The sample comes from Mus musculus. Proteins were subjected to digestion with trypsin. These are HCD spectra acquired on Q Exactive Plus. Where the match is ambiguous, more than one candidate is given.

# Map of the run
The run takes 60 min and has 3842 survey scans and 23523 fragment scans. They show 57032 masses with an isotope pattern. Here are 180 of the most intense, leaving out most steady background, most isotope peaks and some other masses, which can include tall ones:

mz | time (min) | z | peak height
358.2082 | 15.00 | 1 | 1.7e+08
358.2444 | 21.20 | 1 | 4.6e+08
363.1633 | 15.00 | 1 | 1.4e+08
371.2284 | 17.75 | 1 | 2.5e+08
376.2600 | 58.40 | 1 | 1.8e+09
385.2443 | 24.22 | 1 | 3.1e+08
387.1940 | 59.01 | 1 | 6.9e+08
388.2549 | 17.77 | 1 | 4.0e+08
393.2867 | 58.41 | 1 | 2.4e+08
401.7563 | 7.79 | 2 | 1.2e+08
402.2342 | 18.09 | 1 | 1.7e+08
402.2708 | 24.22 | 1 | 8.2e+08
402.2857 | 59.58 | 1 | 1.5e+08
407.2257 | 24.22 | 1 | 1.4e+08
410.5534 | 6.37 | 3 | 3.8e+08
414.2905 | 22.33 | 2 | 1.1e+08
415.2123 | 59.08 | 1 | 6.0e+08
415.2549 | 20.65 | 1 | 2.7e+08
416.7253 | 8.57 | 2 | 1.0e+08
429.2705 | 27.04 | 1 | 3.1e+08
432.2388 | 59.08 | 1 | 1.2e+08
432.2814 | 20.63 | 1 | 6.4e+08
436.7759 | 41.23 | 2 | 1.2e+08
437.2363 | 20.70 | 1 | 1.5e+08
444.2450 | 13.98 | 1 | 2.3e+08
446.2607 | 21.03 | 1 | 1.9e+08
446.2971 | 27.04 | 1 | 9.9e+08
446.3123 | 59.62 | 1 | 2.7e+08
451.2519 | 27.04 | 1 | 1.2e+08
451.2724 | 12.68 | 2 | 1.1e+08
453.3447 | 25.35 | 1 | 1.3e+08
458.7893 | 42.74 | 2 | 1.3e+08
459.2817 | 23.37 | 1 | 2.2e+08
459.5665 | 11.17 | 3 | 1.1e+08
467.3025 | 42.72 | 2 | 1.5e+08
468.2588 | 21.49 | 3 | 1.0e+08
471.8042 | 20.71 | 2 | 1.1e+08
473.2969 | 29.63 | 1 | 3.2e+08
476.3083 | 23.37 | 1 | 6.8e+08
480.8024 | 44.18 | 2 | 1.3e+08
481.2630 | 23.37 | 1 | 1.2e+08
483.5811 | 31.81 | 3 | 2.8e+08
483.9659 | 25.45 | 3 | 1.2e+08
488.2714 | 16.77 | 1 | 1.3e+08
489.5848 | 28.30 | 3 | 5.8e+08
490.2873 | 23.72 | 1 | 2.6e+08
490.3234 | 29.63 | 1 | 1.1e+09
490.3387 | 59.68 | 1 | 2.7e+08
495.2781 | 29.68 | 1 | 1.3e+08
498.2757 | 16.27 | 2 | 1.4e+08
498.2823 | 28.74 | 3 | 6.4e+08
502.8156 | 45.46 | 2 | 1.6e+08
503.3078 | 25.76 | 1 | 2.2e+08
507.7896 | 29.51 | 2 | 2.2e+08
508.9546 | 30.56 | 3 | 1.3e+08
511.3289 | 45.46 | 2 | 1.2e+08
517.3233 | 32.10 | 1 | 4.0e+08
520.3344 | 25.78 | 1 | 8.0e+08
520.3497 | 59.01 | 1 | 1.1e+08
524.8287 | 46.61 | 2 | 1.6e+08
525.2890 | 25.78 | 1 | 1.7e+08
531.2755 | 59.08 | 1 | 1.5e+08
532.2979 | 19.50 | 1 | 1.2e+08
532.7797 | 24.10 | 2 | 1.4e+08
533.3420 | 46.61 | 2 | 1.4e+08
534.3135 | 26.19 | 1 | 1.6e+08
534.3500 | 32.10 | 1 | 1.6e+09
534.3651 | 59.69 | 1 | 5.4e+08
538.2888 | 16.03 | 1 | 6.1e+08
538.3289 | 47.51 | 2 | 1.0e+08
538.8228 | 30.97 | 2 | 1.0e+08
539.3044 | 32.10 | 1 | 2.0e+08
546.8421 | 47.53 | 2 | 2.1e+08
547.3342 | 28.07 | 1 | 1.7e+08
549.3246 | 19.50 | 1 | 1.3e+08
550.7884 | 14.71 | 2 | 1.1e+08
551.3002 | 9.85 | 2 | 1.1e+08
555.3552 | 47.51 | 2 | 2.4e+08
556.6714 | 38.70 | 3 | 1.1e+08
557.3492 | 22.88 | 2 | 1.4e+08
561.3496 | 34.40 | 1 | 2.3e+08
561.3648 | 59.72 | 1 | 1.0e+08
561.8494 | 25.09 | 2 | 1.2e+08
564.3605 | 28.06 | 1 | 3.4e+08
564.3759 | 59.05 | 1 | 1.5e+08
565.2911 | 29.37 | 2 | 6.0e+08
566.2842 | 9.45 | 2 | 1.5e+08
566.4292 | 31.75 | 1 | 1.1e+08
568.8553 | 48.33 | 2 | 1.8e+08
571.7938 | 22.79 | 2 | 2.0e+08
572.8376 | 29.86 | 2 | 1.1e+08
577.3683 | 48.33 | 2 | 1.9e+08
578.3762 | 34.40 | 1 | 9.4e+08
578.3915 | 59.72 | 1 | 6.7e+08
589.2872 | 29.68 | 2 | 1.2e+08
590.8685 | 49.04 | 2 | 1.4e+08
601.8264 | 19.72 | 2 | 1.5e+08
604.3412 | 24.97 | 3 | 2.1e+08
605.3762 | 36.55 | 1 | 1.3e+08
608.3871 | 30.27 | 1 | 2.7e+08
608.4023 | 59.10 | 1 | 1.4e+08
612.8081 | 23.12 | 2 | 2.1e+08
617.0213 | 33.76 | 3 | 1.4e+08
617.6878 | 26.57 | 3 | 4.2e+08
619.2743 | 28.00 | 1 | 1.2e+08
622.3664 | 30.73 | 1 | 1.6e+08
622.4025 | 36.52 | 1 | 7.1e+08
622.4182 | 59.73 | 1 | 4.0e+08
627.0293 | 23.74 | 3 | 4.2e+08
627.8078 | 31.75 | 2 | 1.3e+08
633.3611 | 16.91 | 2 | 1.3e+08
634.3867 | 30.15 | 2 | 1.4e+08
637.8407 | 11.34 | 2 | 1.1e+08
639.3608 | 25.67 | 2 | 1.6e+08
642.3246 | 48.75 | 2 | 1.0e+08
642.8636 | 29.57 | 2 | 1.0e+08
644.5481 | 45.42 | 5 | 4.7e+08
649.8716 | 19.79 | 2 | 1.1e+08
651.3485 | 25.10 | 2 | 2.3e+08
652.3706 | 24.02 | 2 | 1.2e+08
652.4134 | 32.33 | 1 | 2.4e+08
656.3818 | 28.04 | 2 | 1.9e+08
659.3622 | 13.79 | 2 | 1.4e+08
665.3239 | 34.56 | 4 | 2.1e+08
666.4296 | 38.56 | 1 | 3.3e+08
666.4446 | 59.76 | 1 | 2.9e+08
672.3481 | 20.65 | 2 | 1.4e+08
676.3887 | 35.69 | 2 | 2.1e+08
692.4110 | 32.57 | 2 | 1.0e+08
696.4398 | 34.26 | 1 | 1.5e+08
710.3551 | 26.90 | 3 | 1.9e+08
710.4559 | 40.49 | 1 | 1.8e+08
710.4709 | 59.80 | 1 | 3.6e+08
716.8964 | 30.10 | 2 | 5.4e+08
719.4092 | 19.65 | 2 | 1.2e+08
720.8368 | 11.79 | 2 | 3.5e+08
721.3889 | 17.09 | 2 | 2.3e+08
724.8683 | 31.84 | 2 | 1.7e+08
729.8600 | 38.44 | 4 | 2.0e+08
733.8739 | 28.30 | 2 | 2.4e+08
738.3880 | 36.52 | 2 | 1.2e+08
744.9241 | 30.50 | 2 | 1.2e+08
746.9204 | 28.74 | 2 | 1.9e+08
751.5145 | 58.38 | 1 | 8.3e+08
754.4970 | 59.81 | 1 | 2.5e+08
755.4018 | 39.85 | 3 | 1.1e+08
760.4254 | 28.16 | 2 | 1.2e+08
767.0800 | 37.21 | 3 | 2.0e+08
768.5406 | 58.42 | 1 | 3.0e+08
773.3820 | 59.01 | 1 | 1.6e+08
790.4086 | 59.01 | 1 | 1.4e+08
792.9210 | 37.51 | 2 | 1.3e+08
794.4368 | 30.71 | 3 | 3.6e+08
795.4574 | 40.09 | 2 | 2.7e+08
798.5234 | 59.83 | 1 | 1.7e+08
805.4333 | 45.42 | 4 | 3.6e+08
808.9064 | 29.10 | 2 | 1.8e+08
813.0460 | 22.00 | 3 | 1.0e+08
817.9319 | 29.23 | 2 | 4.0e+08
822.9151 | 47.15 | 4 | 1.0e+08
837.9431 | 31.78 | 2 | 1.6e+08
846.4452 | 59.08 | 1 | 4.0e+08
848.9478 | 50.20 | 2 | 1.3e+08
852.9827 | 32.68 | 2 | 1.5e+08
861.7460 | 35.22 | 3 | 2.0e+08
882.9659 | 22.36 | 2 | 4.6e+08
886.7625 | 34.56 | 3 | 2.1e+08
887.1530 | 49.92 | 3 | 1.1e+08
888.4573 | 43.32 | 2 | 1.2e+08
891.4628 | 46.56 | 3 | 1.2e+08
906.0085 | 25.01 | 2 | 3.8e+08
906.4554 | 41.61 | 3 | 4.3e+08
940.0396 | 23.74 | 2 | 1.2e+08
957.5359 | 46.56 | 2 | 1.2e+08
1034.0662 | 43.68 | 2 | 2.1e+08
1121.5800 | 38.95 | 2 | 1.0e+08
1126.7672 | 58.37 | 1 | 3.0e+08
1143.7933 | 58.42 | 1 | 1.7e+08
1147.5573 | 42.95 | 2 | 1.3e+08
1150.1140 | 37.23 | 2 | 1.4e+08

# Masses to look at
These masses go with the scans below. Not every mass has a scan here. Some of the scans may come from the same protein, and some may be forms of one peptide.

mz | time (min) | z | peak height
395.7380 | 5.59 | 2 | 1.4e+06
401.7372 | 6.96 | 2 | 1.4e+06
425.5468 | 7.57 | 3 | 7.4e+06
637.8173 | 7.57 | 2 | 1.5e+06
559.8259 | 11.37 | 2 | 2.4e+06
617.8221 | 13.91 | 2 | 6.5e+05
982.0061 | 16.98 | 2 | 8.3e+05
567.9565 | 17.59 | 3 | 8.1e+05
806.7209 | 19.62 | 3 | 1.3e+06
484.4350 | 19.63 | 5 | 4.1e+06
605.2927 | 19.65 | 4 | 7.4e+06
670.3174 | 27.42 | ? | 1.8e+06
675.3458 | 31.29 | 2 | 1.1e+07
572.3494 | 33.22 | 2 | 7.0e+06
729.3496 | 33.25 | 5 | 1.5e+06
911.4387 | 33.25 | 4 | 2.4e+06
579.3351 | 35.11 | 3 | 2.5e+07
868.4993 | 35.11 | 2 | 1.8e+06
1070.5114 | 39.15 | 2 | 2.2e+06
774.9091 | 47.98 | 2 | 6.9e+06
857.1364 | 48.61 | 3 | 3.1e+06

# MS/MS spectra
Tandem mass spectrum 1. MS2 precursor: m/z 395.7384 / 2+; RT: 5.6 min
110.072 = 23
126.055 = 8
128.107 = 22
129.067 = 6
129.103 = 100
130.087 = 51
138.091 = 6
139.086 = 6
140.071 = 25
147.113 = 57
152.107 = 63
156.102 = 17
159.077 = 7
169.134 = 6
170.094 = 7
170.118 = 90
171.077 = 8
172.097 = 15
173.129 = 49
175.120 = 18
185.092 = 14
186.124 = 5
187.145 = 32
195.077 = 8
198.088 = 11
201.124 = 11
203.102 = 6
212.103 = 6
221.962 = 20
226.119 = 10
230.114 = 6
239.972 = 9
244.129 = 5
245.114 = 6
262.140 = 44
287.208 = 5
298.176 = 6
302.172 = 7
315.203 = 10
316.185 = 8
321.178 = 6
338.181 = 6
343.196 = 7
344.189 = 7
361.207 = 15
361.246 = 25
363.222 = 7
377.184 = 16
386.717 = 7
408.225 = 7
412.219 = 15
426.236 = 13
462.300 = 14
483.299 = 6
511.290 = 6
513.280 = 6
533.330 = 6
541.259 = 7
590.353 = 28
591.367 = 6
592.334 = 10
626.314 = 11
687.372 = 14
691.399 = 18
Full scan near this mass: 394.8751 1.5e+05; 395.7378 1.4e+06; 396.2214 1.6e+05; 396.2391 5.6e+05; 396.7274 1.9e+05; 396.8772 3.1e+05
Identified fragments:
  129.103 y(1)-H2O
  130.087 y(1)-NH3
  147.113 y(1)
  173.129 a(2)
  201.124 b(2)
  212.103 internal-TGA-H2O
  230.114 internal-TGA
  361.246 y(2)
  412.219 b(5)-H2O
  533.330 y(4)
  590.353 y(5)
  691.399 y(6)
Proposed peptide: VTGATK(+86.04)K 90%
Source protein: Dihydrolipoyl dehydrogenase, mitochondrial (Dld, O08749)

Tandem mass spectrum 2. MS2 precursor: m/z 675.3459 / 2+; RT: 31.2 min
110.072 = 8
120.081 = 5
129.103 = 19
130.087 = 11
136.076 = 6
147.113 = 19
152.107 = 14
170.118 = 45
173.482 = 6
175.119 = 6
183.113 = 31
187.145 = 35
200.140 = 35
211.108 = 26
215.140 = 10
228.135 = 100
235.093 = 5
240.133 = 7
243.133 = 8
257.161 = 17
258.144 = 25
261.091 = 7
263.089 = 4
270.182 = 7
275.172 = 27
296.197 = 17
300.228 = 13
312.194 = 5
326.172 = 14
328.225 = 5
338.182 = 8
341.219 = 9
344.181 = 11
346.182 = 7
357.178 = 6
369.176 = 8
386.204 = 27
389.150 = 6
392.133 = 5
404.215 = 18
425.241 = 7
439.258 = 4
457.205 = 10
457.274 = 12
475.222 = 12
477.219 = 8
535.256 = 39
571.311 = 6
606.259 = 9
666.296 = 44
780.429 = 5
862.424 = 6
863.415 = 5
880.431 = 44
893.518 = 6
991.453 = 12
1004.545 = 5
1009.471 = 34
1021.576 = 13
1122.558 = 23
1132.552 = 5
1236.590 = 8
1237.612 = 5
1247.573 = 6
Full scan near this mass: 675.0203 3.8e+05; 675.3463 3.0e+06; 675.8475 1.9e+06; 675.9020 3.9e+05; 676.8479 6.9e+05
Identified fragments:
  129.103 y(1)-H2O
  130.087 y(1)-NH3
  147.113 y(1)
  200.140 a(2)
  211.108 b(2)-NH3
  215.140 internal-LE-CO
  228.135 b(2)
  235.093 internal-MM-CO
  243.133 internal-LE
  257.161 y(2)-H2O
  258.144 y(2)-NH3
  261.091 internal-ME
  263.089 internal-MM
  275.172 y(2)
  326.172 internal-EK(+86.04)-H2O
  341.219 b(3)
  344.181 internal-EK(+86.04)
  346.182 internal-K(+86.04)M
  357.178 internal-NLE
  386.204 y(3)-H2O
  389.150 internal-MEQ
  392.133 internal-MME
  404.215 y(3)
  475.222 internal-EK(+86.04)M
  477.219 internal-K(+86.04)MM
  535.256 y(4)
  571.311 internal-NLEK(+86.04)
  666.296 y(5)
  862.424 y(6)-H2O
  880.431 y(6)
  991.453 y(7)-H2O
  1009.471 y(7)
  1122.558 y(8)
  1236.590 y(9)
Proposed peptide: LNLEK(+86.04)MMEQK 90%
Source protein: Dihydrolipoyl dehydrogenase, mitochondrial (Dld, O08749)

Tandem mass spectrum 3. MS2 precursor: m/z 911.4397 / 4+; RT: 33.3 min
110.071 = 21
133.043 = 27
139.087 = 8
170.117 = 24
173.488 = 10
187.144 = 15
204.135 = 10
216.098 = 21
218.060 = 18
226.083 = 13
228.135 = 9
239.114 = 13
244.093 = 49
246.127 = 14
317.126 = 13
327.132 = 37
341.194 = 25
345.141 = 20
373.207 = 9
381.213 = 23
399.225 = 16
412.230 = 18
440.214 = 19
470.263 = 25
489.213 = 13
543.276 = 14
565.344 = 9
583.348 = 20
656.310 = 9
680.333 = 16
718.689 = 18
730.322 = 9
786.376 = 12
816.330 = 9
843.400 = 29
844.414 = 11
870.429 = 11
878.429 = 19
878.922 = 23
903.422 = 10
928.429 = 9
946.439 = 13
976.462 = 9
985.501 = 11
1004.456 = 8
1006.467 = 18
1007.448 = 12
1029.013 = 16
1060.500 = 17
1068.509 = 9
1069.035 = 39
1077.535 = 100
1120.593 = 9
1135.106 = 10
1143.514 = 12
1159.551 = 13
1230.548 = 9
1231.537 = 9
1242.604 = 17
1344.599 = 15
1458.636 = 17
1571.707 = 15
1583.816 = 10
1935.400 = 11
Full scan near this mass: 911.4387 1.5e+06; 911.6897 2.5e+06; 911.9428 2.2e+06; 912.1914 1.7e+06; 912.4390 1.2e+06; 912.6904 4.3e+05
Identified fragments:
  110.071 immonium H
  133.043 immonium C(cam)
  204.135 y(2)
  216.098 a(2)
  218.060 internal-GC(+57.02)
  226.083 b(2)-H2O
  228.135 internal-LN
  244.093 b(2)
  317.126 internal-VGC(+57.02)
  327.132 b(3)-H2O
  341.194 y(3)
  345.141 b(3)
  373.207 internal-SK(+86.04)A
  381.213 internal-PSK(+86.04)-H2O
  399.225 internal-PSK(+86.04)
  412.230 y(4)
  440.214 b(4)-H2O
  470.263 internal-PSK(+86.04)A
  489.213 internal-TC(+57.02)LN
  543.276 y(5)
  583.348 internal-PSK(+86.04)AL
  680.333 y(6)
  718.689 y(18)³⁺
  786.376 y(13)²⁺
  816.330 b(8)-NH3
  843.400 y(7)
  878.429 y(15)²⁺
  928.429 b(9)-H2O
  946.439 b(9)
  985.501 y(16)²⁺
  1006.467 y(8)
  1029.013 y(17)²⁺
  1068.509 y(18)-H2O²⁺
  1069.035 y(18)-NH3²⁺
  1077.535 y(18)²⁺
  1143.514 y(9)
  1159.551 b(11)
  1230.548 y(10)
  1242.604 y(21)²⁺
  1344.599 y(11)
  1458.636 y(12)
  1571.707 y(13)
Proposed peptide: NETLGGTC(+57.02)LNVGC(+57.02)IPSK(+86.04)ALLNNSHYYHMAHGK 90%
Source protein: Dihydrolipoyl dehydrogenase, mitochondrial (Dld, O08749)

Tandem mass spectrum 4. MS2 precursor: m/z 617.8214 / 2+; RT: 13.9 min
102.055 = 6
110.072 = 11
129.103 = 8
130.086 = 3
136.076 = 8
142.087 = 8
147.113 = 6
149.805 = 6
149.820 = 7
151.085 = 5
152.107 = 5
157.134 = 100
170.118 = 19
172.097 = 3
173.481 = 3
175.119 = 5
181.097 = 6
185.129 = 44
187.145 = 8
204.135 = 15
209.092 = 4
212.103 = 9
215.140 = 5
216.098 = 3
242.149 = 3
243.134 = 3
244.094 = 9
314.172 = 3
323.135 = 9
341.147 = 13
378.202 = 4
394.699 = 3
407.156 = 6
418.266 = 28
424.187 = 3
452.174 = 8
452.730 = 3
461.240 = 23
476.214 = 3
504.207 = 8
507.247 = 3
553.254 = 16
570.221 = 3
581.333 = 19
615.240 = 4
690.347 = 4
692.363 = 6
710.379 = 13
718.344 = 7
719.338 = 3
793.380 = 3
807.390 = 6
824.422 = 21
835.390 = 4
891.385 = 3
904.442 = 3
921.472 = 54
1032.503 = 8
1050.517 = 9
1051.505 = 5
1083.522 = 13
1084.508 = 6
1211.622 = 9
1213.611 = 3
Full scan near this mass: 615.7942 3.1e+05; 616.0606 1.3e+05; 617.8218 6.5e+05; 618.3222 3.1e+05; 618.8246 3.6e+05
Identified fragments:
  102.055 immonium E
  129.103 y(1)-H2O
  130.086 y(1)-NH3
  136.076 immonium Y
  147.113 y(1)
  157.134 a(2)
  185.129 b(2)
  204.135 y(2)
  212.103 internal-PN
  215.140 internal-IE-CO
  216.098 internal-NE-CO
  243.134 internal-IE
  244.094 internal-NE
  314.172 b(3)
  323.135 internal-EPN-H2O
  341.147 internal-EPN
  378.202 internal-YK(+86.04)
  407.156 internal-NEY
  418.266 y(3)
  452.730 y(7)-NH3²⁺
  461.240 y(7)²⁺
  507.247 internal-EYK(+86.04)
  581.333 y(4)
  692.363 y(5)-H2O
  710.379 y(5)
  718.344 internal-PNEYK(+86.04)
  807.390 y(6)-NH3
  824.422 y(6)
  904.442 y(7)-NH3
  921.472 y(7)
  1032.503 y(8)-H2O
  1050.517 y(8)
Proposed peptide: AIEPNEYK(+86.04)GK 90%
Source protein: Gamma-glutamylcyclotransferase (Ggct, Q9D7X8)

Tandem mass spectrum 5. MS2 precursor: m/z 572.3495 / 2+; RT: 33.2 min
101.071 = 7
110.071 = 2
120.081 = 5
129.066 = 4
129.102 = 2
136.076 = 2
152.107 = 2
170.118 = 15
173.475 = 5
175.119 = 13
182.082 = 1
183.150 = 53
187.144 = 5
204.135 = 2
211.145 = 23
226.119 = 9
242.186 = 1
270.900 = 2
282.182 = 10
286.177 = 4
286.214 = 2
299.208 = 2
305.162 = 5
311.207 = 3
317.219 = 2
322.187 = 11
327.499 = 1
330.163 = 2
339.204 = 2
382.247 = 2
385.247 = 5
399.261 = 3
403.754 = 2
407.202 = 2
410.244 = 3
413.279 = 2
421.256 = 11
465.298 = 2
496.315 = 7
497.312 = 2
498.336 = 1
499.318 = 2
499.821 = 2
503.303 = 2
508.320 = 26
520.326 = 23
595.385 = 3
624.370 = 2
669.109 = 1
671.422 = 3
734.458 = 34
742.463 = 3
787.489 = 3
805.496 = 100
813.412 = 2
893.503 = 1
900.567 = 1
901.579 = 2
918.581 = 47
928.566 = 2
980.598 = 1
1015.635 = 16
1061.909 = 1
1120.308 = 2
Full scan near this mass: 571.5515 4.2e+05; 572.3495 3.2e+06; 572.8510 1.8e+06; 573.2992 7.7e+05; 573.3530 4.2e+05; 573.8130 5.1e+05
Identified fragments:
  101.071 a(2)
  120.081 immonium F
  129.066 b(2)
  175.119 y(1)
  183.150 internal-PL-CO
  211.145 internal-PL
  226.119 b(3)
  282.182 internal-APL
  286.177 internal-AK(+86.04)
  305.162 y(2)-NH3
  311.207 a(4)
  322.187 y(2)
  339.204 b(4)
  382.247 a(5)
  385.247 internal-AK(+86.04)V
  399.261 internal-LAK(+86.04)
  410.244 b(5)
  413.279 internal-K(+86.04)VV
  421.256 y(3)
  496.315 internal-PLAK(+86.04)
  503.303 y(4)-NH3
  508.320 y(8)²⁺
  520.326 y(4)
  595.385 internal-PLAK(+86.04)V
  624.370 b(6)
  734.458 y(5)
  805.496 y(6)
  918.581 y(7)
  1015.635 y(8)
Proposed peptide: GAPLAK(+86.04)VVFR 90%
Source protein: Large ribosomal subunit protein uL2 (Rpl8, P62918)

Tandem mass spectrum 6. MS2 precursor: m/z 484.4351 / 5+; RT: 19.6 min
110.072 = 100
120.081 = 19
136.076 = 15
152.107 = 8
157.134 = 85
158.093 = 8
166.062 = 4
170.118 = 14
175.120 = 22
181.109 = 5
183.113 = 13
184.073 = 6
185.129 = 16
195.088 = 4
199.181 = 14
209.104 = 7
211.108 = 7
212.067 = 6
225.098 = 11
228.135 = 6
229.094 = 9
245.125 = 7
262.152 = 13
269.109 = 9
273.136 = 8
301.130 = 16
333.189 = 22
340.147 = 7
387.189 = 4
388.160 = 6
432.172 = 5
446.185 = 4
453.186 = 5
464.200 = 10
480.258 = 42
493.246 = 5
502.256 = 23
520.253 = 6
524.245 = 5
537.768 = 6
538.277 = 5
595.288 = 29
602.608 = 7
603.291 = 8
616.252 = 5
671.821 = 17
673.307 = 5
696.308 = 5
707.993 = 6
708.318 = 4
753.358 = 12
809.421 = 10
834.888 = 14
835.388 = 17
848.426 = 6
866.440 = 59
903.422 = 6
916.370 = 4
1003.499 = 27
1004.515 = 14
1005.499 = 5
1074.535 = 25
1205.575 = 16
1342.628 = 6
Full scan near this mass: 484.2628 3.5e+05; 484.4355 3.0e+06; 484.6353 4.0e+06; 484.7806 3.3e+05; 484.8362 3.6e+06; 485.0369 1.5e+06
Identified fragments:
  110.072 immonium H
  120.081 immonium F
  136.076 immonium Y
  157.134 a(2)
  158.093 y(1)-NH3
  175.120 y(1)
  181.109 internal-AH-CO
  185.129 b(2)
  195.088 internal-HG
  209.104 internal-AH
  225.098 internal-SH
  228.135 internal-LN
  229.094 internal-NN
  245.125 y(2)-NH3
  262.152 y(2)
  269.109 internal-HM
  273.136 internal-HY-CO
  301.130 internal-HY
  333.189 y(3)
  340.147 internal-HMA
  387.189 internal-GK(+86.04)D
  388.160 internal-SHY
  432.172 internal-YHM
  453.186 internal-NNSH
  480.258 y(4)
  493.246 y(8)-H2O²⁺
  502.256 y(8)²⁺
  524.245 internal-HGK(+86.04)D
  537.768 y(9)²⁺
  595.288 y(5)
  602.608 y(14)³⁺
  603.291 y(10)²⁺
  671.821 y(11)²⁺
  753.358 y(12)²⁺
  809.421 y(6)
  834.888 y(13)²⁺
  835.388 y(13)²⁺ 13C
  848.426 y(7)-H2O
  866.440 y(7)
  903.422 y(14)²⁺
  1003.499 y(8)
  1074.535 y(9)
  1205.575 y(10)
  1342.628 y(11)
Proposed peptide: ALLNNSHYYHMAHGK(+86.04)DFASR 90%
Source protein: Dihydrolipoyl dehydrogenase, mitochondrial (Dld, O08749)

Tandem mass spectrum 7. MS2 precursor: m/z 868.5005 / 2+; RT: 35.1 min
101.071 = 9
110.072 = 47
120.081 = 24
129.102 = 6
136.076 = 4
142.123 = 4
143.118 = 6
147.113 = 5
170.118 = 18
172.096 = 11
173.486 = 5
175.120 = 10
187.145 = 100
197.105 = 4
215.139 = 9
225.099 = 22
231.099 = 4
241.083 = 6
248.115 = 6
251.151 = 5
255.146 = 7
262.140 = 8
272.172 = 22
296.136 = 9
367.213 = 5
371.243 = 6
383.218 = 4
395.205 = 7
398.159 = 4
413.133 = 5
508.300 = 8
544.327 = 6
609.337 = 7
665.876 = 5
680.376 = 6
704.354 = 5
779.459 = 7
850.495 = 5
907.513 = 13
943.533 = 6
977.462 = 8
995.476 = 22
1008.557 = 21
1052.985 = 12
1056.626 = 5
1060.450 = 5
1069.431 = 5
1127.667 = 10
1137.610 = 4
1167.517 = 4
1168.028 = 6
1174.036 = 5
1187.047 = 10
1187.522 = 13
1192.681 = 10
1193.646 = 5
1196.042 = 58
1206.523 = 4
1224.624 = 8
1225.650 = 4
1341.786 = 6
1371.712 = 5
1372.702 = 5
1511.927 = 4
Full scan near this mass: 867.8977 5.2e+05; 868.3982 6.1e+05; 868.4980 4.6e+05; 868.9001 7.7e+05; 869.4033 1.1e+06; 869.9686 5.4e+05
Identified fragments:
  110.072 immonium H
  120.081 immonium F
  129.102 y(1)-H2O
  147.113 y(1)
  197.105 a(2)
  225.099 b(2)
  296.136 b(3)
  395.205 b(4)
  544.327 y(4)
  609.337 b(5)
  680.376 b(6)
  943.533 y(9)
  1008.557 b(10)
  1056.626 y(10)
  1127.667 y(11)
  1192.681 b(12)
  1341.786 y(12)
Proposed peptide: HSAVK(+86.04)ALTGGIAHLFK 90%
Source protein: Dihydrolipoyl dehydrogenase, mitochondrial (Dld, O08749)

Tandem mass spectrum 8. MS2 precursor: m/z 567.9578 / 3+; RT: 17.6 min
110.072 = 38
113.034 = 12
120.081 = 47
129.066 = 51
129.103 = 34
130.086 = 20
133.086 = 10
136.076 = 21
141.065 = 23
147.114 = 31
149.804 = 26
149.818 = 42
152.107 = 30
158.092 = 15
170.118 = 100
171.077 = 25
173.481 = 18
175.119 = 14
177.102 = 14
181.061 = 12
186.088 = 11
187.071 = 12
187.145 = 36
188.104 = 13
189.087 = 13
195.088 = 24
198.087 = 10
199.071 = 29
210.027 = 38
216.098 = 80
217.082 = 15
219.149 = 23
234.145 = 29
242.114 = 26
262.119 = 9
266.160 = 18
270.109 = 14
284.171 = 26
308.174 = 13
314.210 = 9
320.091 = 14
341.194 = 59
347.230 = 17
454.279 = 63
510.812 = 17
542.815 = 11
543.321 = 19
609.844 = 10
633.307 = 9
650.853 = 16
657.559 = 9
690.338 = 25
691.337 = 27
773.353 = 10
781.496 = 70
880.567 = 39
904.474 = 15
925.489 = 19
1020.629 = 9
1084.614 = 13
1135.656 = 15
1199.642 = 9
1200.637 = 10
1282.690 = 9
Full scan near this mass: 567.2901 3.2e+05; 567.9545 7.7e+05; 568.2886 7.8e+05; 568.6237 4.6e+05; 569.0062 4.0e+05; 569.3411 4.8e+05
Identified fragments:
  110.072 immonium H
  129.103 y(1)-H2O
  130.086 y(1)-NH3
  147.114 y(1)
  188.104 a(2)
  198.087 b(2)-H2O
  199.071 b(2)-NH3
  216.098 b(2)
  266.160 y(2)-H2O
  270.109 b(3)-NH3
  284.171 y(2)
  308.174 internal-LGH
  320.091 internal-DGM(+15.99)
  341.194 y(3)
  454.279 y(4)
  510.812 y(9)-CH4SO²⁺
  542.815 y(9)²⁺
  650.853 y(11)²⁺
  781.496 y(6)
  880.567 y(7)
  1020.629 y(9)-CH4SO
  1084.614 y(9)
  1135.656 y(10)-CH4SO
  1199.642 y(10)
  1200.637 y(10) 13C
  1282.690 y(11)-H2O
Proposed peptide: TNADTDGM(+15.99)VK(+86.04)ILGHK 90%
Source protein: Dihydrolipoyl dehydrogenase, mitochondrial (Dld, O08749)

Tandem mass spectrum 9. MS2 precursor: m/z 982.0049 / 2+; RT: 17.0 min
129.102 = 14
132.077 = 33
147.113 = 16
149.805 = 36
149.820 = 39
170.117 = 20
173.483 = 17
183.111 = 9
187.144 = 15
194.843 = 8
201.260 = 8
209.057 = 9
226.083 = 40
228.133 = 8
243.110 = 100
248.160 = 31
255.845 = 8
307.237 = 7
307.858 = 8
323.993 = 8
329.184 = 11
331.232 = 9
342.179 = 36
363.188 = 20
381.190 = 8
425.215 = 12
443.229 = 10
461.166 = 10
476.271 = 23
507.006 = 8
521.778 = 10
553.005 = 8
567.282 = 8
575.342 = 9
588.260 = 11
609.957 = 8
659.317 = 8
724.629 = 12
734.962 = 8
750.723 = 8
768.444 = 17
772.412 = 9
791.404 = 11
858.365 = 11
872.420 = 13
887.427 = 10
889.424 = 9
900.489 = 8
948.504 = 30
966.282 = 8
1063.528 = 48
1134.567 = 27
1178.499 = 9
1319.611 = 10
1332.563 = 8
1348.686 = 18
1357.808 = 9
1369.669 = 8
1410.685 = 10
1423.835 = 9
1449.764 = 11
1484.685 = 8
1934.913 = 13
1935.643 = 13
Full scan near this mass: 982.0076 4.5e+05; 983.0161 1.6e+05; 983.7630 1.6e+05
Identified fragments:
  129.102 y(1)-H2O
  147.113 y(1)
  226.083 b(2)-NH3
  228.133 internal-QV
  243.110 b(2)
  248.160 y(2)
  329.184 internal-QVT
  342.179 b(3)
  363.188 y(3)
  425.215 b(4)-H2O
  443.229 b(4)
  476.271 y(4)
  575.342 y(5)
  900.489 b(8)
  948.504 y(9)
  1063.528 y(10)
  1134.567 y(11)
  1348.686 y(12)
  1449.764 y(13)
Proposed peptide: NQVTATK(+86.04)ADGSTQVIDTK 90%
Source protein: Dihydrolipoyl dehydrogenase, mitochondrial (Dld, O08749)

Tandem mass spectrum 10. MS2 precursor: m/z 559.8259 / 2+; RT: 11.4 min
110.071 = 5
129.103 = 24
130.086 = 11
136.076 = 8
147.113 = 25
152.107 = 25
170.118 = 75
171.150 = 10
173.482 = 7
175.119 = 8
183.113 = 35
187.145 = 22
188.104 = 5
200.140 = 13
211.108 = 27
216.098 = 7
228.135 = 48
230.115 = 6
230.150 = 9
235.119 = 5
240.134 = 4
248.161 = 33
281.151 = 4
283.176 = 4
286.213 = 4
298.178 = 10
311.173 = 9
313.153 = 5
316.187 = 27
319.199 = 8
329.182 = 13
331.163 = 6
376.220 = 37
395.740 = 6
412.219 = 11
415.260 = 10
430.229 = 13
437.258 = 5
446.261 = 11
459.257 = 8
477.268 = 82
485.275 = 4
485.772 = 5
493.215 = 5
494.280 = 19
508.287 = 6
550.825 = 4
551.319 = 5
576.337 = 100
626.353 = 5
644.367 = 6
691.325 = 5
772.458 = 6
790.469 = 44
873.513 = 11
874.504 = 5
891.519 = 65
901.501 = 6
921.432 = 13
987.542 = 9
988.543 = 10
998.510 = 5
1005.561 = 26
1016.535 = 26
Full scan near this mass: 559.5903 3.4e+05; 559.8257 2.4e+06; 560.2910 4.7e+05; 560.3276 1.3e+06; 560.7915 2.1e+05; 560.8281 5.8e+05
Identified fragments:
  129.103 y(1)-H2O
  130.086 y(1)-NH3
  147.113 y(1)
  188.104 internal-NT-CO
  200.140 a(2)
  211.108 b(2)-NH3
  216.098 internal-NT
  228.135 b(2)
  230.115 internal-TGA
  230.150 y(2)-H2O
  248.161 y(2)
  298.178 internal-TK(+86.04)-H2O
  311.173 b(3)-H2O
  316.187 internal-TK(+86.04)
  319.199 y(3)
  329.182 b(3)
  331.163 internal-TGAT
  376.220 y(4)
  395.740 y(7)²⁺
  412.219 internal-NTK(+86.04)-H2O
  415.260 internal-TK(+86.04)V
  430.229 internal-NTK(+86.04)
  437.258 y(8)-H2O²⁺
  446.261 y(8)²⁺
  459.257 y(5)-H2O
  477.268 y(5)
  494.280 y(9)-H2O²⁺
  550.825 precursor-H2O²⁺
  576.337 y(6)
  772.458 y(7)-H2O
  790.469 y(7)
  873.513 y(8)-H2O
  891.519 y(8)
  987.542 y(9)-H2O
  988.543 y(9)-NH3
  1005.561 y(9)
Proposed peptide: LNTK(+86.04)VTGATK 90%
Source protein: Dihydrolipoyl dehydrogenase, mitochondrial (Dld, O08749)

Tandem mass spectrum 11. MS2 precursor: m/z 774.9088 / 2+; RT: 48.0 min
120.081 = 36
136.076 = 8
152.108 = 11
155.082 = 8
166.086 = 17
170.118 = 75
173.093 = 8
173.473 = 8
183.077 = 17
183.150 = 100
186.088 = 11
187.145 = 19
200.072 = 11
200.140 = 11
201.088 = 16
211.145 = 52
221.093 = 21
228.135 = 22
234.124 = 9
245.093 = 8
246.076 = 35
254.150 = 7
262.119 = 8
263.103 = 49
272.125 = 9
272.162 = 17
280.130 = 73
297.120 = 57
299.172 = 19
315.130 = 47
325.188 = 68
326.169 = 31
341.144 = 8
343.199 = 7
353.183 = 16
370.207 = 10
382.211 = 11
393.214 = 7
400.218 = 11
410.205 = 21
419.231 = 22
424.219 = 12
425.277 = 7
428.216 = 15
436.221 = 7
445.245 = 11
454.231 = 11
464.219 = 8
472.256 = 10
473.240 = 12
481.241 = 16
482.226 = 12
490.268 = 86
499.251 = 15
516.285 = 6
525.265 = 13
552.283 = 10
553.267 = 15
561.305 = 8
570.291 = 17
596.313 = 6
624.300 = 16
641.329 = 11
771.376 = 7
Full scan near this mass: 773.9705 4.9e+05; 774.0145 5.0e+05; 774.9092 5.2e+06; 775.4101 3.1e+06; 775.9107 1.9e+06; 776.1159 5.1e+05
Identified fragments:
  120.081 immonium F
  166.086 y(1)
  173.093 a(2)
  183.077 b(2)-H2O
  183.150 internal-PI-CO
  186.088 internal-AN
  200.140 internal-NL-CO
  201.088 b(2)
  211.145 internal-PI
  228.135 internal-NL
  262.119 y(2)-H2O
  263.103 y(2)-NH3
  272.162 internal-GK(+86.04)
  280.130 y(2)
  297.120 b(3)-H2O
  299.172 internal-ANL
  315.130 b(3)
  325.188 internal-PIN
  370.207 internal-ANLA
  393.214 y(3)
  400.218 a(4)
  410.205 b(4)-H2O
  419.231 internal-FGK(+86.04)
  425.277 internal-K(+86.04)PI
  428.216 b(4)
  472.256 y(4)-H2O
  473.240 y(4)-NH3
  481.241 b(5)-H2O
  482.226 b(5)-NH3
  490.268 y(4)
  499.251 b(5)
  516.285 internal-FGK(+86.04)P
  552.283 b(6)-H2O
  553.267 b(6)-NH3
  561.305 y(10)²⁺
  570.291 b(6)
  624.300 b(7)-NH3
  641.329 b(7)
  771.376 b(8)-NH3
Proposed peptide: EANLAAAFGK(+86.04)PINF 90%
Source protein: Dihydrolipoyl dehydrogenase, mitochondrial (Dld, O08749)

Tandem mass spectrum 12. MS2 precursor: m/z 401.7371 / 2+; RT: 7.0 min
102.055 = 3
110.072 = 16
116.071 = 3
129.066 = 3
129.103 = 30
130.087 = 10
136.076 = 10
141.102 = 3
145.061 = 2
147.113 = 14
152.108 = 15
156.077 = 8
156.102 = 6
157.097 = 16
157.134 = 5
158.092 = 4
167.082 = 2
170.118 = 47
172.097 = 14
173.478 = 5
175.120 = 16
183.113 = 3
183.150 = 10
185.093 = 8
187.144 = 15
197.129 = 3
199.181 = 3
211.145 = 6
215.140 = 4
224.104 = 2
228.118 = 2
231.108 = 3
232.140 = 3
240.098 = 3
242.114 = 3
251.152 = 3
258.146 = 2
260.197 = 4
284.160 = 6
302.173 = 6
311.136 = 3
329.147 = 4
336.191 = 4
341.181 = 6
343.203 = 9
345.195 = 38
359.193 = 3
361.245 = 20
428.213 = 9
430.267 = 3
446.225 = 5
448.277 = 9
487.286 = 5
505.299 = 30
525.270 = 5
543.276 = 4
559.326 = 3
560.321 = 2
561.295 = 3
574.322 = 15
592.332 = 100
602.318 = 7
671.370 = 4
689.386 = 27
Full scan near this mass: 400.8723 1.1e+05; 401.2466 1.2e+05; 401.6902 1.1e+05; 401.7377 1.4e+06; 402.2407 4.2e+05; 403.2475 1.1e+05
Identified fragments:
  129.103 y(1)-H2O
  130.087 y(1)-NH3
  145.061 internal-SG
  147.113 y(1)
  157.097 internal-PS-CO
  167.082 internal-PS-H2O
  183.150 a(2)
  185.093 internal-PS
  211.145 b(2)
  224.104 internal-PSG-H2O
  242.114 internal-PSG
  284.160 internal-SK(+86.04)-H2O
  302.173 internal-SK(+86.04)
  329.147 internal-PSGS
  336.191 y(6)-H2O²⁺
  341.181 internal-GSK(+86.04)-H2O
  345.195 y(6)²⁺
  359.193 internal-GSK(+86.04)
  361.245 y(2)
  430.267 y(3)-H2O
  446.225 internal-SGSK(+86.04)
  448.277 y(3)
  487.286 y(4)-H2O
  505.299 y(4)
  543.276 internal-PSGSK(+86.04)
  574.322 y(5)-H2O
  592.332 y(5)
  671.370 y(6)-H2O
  689.386 y(6)
Proposed peptide: LPSGSK(+86.04)K 90%
Source protein: Large ribosomal subunit protein uL2 (Rpl8, P62918)

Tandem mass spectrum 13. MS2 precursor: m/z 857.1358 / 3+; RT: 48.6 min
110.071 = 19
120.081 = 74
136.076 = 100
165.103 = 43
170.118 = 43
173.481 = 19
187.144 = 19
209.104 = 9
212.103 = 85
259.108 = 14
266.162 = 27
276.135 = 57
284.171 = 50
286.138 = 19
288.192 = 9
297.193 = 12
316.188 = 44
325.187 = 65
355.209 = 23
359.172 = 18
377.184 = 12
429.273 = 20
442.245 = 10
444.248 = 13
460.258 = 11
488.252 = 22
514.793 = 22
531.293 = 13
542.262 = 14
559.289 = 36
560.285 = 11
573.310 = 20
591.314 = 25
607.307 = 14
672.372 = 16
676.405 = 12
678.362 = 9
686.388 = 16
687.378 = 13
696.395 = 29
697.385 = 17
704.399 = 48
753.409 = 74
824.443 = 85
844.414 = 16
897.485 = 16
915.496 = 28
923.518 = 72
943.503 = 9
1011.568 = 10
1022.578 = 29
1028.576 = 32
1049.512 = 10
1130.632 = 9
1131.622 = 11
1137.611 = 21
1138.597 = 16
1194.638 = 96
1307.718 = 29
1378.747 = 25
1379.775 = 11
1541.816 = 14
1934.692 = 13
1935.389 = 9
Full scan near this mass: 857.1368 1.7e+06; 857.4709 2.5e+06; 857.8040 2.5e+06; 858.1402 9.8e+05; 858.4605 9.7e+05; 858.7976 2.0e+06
Identified fragments:
  110.071 immonium H
  120.081 immonium F
  136.076 immonium Y
  209.104 internal-AH
  212.103 internal-PN
  259.108 b(2)-NH3
  266.162 y(2)-H2O
  276.135 b(2)
  284.171 y(2)
  288.192 internal-TK(+86.04)-CO
  316.188 internal-TK(+86.04)
  325.187 internal-IPN
  355.209 y(3)
  359.172 b(3)-H2O
  377.184 b(3)
  429.273 internal-TK(+86.04)I
  444.248 internal-QTK(+86.04)
  488.252 internal-PNIY
  514.793 b(8)²⁺
  559.289 internal-PNIYA
  573.310 b(4)-H2O
  591.314 b(4)
  672.372 internal-PNIYAI
  676.405 a(5)
  686.388 b(5)-H2O
  687.378 b(5)-NH3
  696.395 y(6)
  704.399 b(5)
  753.409 y(7)
  824.443 y(8)
  897.485 b(7)-H2O
  915.496 b(7)
  923.518 y(9)
  1022.578 y(10)
  1028.576 b(8)
  1137.611 y(11)
  1194.638 y(12)
  1307.718 y(13)
  1378.747 y(14)
  1541.816 y(15)
Proposed peptide: FQTK(+86.04)IPNIYAIGDVVAGPMLAHK 90%
Source protein: Dihydrolipoyl dehydrogenase, mitochondrial (Dld, O08749)

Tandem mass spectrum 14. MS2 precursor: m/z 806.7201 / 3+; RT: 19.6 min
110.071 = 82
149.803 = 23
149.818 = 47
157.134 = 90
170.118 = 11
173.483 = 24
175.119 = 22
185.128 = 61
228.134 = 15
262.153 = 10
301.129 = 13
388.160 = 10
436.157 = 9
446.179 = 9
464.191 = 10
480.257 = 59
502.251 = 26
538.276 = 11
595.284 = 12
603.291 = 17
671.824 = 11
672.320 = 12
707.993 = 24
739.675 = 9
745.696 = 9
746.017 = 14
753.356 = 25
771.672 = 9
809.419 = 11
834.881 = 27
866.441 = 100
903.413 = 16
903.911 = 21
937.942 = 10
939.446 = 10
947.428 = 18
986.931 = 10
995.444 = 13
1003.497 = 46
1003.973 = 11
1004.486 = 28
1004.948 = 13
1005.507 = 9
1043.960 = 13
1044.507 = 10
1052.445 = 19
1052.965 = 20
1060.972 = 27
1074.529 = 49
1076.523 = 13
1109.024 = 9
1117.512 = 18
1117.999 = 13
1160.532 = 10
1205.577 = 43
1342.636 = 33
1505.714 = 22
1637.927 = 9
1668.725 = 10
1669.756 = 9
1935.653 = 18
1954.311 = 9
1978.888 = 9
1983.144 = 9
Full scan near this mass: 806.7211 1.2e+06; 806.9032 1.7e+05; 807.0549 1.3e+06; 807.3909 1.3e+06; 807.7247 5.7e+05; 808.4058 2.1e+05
Same neutral mass as scan 6, in a different charge state and at about the same time. Shared peaks include that scan's y(9), y(10), y(10)²⁺, y(11), y(11)²⁺, y(12)²⁺, y(13)²⁺ and y(14)²⁺.
Identified fragments:
  110.071 immonium H
  157.134 a(2)
  175.119 y(1)
  185.128 b(2)
  228.134 internal-LN
  262.153 y(2)
  301.129 internal-HY
  388.160 internal-SHY
  464.191 internal-HYY
  480.257 y(4)
  502.251 y(8)²⁺
  595.284 y(5)
  603.291 y(10)²⁺
  671.824 y(11)²⁺
  672.320 y(11)²⁺ 13C
  753.356 y(12)²⁺
  809.419 y(6)
  834.881 y(13)²⁺
  866.441 y(7)
  903.413 y(14)²⁺
  903.911 b(15)-NH3²⁺
  995.444 y(16)-NH3²⁺
  1003.497 y(8)
  1052.445 y(17)-NH3²⁺
  1060.972 y(17)²⁺
  1074.529 y(9)
  1076.523 b(9)
  1117.512 y(18)²⁺
  1205.577 y(10)
  1342.636 y(11)
  1505.714 y(12)
Proposed peptide: ALLNNSHYYHMAHGK(+86.04)DFASR 90%
Source protein: Dihydrolipoyl dehydrogenase, mitochondrial (Dld, O08749)

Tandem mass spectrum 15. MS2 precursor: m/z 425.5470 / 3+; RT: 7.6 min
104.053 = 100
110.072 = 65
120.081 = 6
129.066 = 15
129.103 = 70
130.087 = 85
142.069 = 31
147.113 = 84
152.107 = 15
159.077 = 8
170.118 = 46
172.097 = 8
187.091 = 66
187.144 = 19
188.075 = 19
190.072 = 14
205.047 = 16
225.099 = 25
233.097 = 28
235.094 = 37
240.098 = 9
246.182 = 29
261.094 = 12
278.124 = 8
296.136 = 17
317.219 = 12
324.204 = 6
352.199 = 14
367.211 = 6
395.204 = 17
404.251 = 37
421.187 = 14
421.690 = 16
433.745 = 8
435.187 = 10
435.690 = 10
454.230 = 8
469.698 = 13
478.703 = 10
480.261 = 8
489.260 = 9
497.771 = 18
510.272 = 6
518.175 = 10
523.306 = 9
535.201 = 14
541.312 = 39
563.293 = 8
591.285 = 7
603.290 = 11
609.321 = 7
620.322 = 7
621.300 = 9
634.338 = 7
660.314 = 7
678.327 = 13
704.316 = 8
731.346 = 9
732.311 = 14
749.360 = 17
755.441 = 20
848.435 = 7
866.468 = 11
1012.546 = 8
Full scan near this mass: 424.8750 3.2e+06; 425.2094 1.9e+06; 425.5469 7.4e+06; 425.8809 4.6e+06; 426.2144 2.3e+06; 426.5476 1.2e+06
Identified fragments:
  104.053 immonium M
  110.072 immonium H
  129.103 y(1)-H2O
  130.087 y(1)-NH3
  147.113 y(1)
  159.077 internal-SA
  225.099 internal-HS
  235.094 a(2)
  246.182 y(2)
  278.124 internal-HSA-H2O
  296.136 internal-HSA
  317.219 y(3)
  324.204 internal-K(+86.04)H-CO
  352.199 internal-K(+86.04)H
  395.204 internal-HSAV
  404.251 y(4)
  433.745 y(7)-NH3²⁺
  480.261 internal-QK(+86.04)H
  497.771 y(8)-H2O²⁺
  510.272 internal-K(+86.04)HSA
  541.312 y(5)
  563.293 y(9)-H2O²⁺
  755.441 y(6)
  866.468 y(7)-NH3
  1012.546 y(8)
Proposed peptide: MMEQK(+86.04)HSAVK 90%
Source protein: Dihydrolipoyl dehydrogenase, mitochondrial (Dld, O08749)

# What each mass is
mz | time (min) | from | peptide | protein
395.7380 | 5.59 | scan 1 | VTGATK(+86.04)K | Dld
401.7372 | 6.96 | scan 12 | LPSGSK(+86.04)K | Rpl8
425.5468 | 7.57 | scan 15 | MMEQK(+86.04)HSAVK | Dld
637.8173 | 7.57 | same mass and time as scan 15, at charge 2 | MMEQK(+86.04)HSAVK | Dld
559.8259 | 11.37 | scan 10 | LNTK(+86.04)VTGATK | Dld
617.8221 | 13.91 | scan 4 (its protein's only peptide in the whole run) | AIEPNEYK(+86.04)GK | Ggct (rests on one peptide)
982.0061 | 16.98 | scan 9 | NQVTATK(+86.04)ADGSTQVIDTK | Dld
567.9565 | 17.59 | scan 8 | TNADTDGM(+15.99)VK(+86.04)ILGHK | Dld
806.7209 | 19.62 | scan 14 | ALLNNSHYYHMAHGK(+86.04)DFASR | Dld
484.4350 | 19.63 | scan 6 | ALLNNSHYYHMAHGK(+86.04)DFASR | Dld
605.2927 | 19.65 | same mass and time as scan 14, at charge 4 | ALLNNSHYYHMAHGK(+86.04)DFASR | Dld
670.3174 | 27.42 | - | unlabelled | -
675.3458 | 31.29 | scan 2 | LNLEK(+86.04)MMEQK | Dld
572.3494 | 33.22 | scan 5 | GAPLAK(+86.04)VVFR | Rpl8
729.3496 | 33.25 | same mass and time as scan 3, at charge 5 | NETLGGTC(+57.02)LNVGC(+57.02)IPSK(+86.04)ALLNNSHYYHMAHGK | Dld
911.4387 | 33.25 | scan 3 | NETLGGTC(+57.02)LNVGC(+57.02)IPSK(+86.04)ALLNNSHYYHMAHGK | Dld
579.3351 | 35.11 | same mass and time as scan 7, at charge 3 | HSAVK(+86.04)ALTGGIAHLFK | Dld
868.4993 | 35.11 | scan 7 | HSAVK(+86.04)ALTGGIAHLFK | Dld
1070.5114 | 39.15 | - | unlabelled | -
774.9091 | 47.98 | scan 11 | EANLAAAFGK(+86.04)PINF | Dld
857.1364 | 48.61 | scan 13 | FQTK(+86.04)IPNIYAIGDVVAGPMLAHK | Dld

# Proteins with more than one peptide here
- Scans 1, 2, 3, 6, 7, 8, 9, 10, 11, 13, 14 and 15: 11 peptides of Dihydrolipoyl dehydrogenase, mitochondrial (Dld, O08749). These scans cover residues 73-109, 118-143, 160-177, 274-284, 343-365, 431-445 and 496-509 of its 509 residues.
- Scans 5 and 12: 2 peptides of Large ribosomal subunit protein uL2 (Rpl8, P62918). These scans cover residues 55-64 and 150-156 of its 257 residues.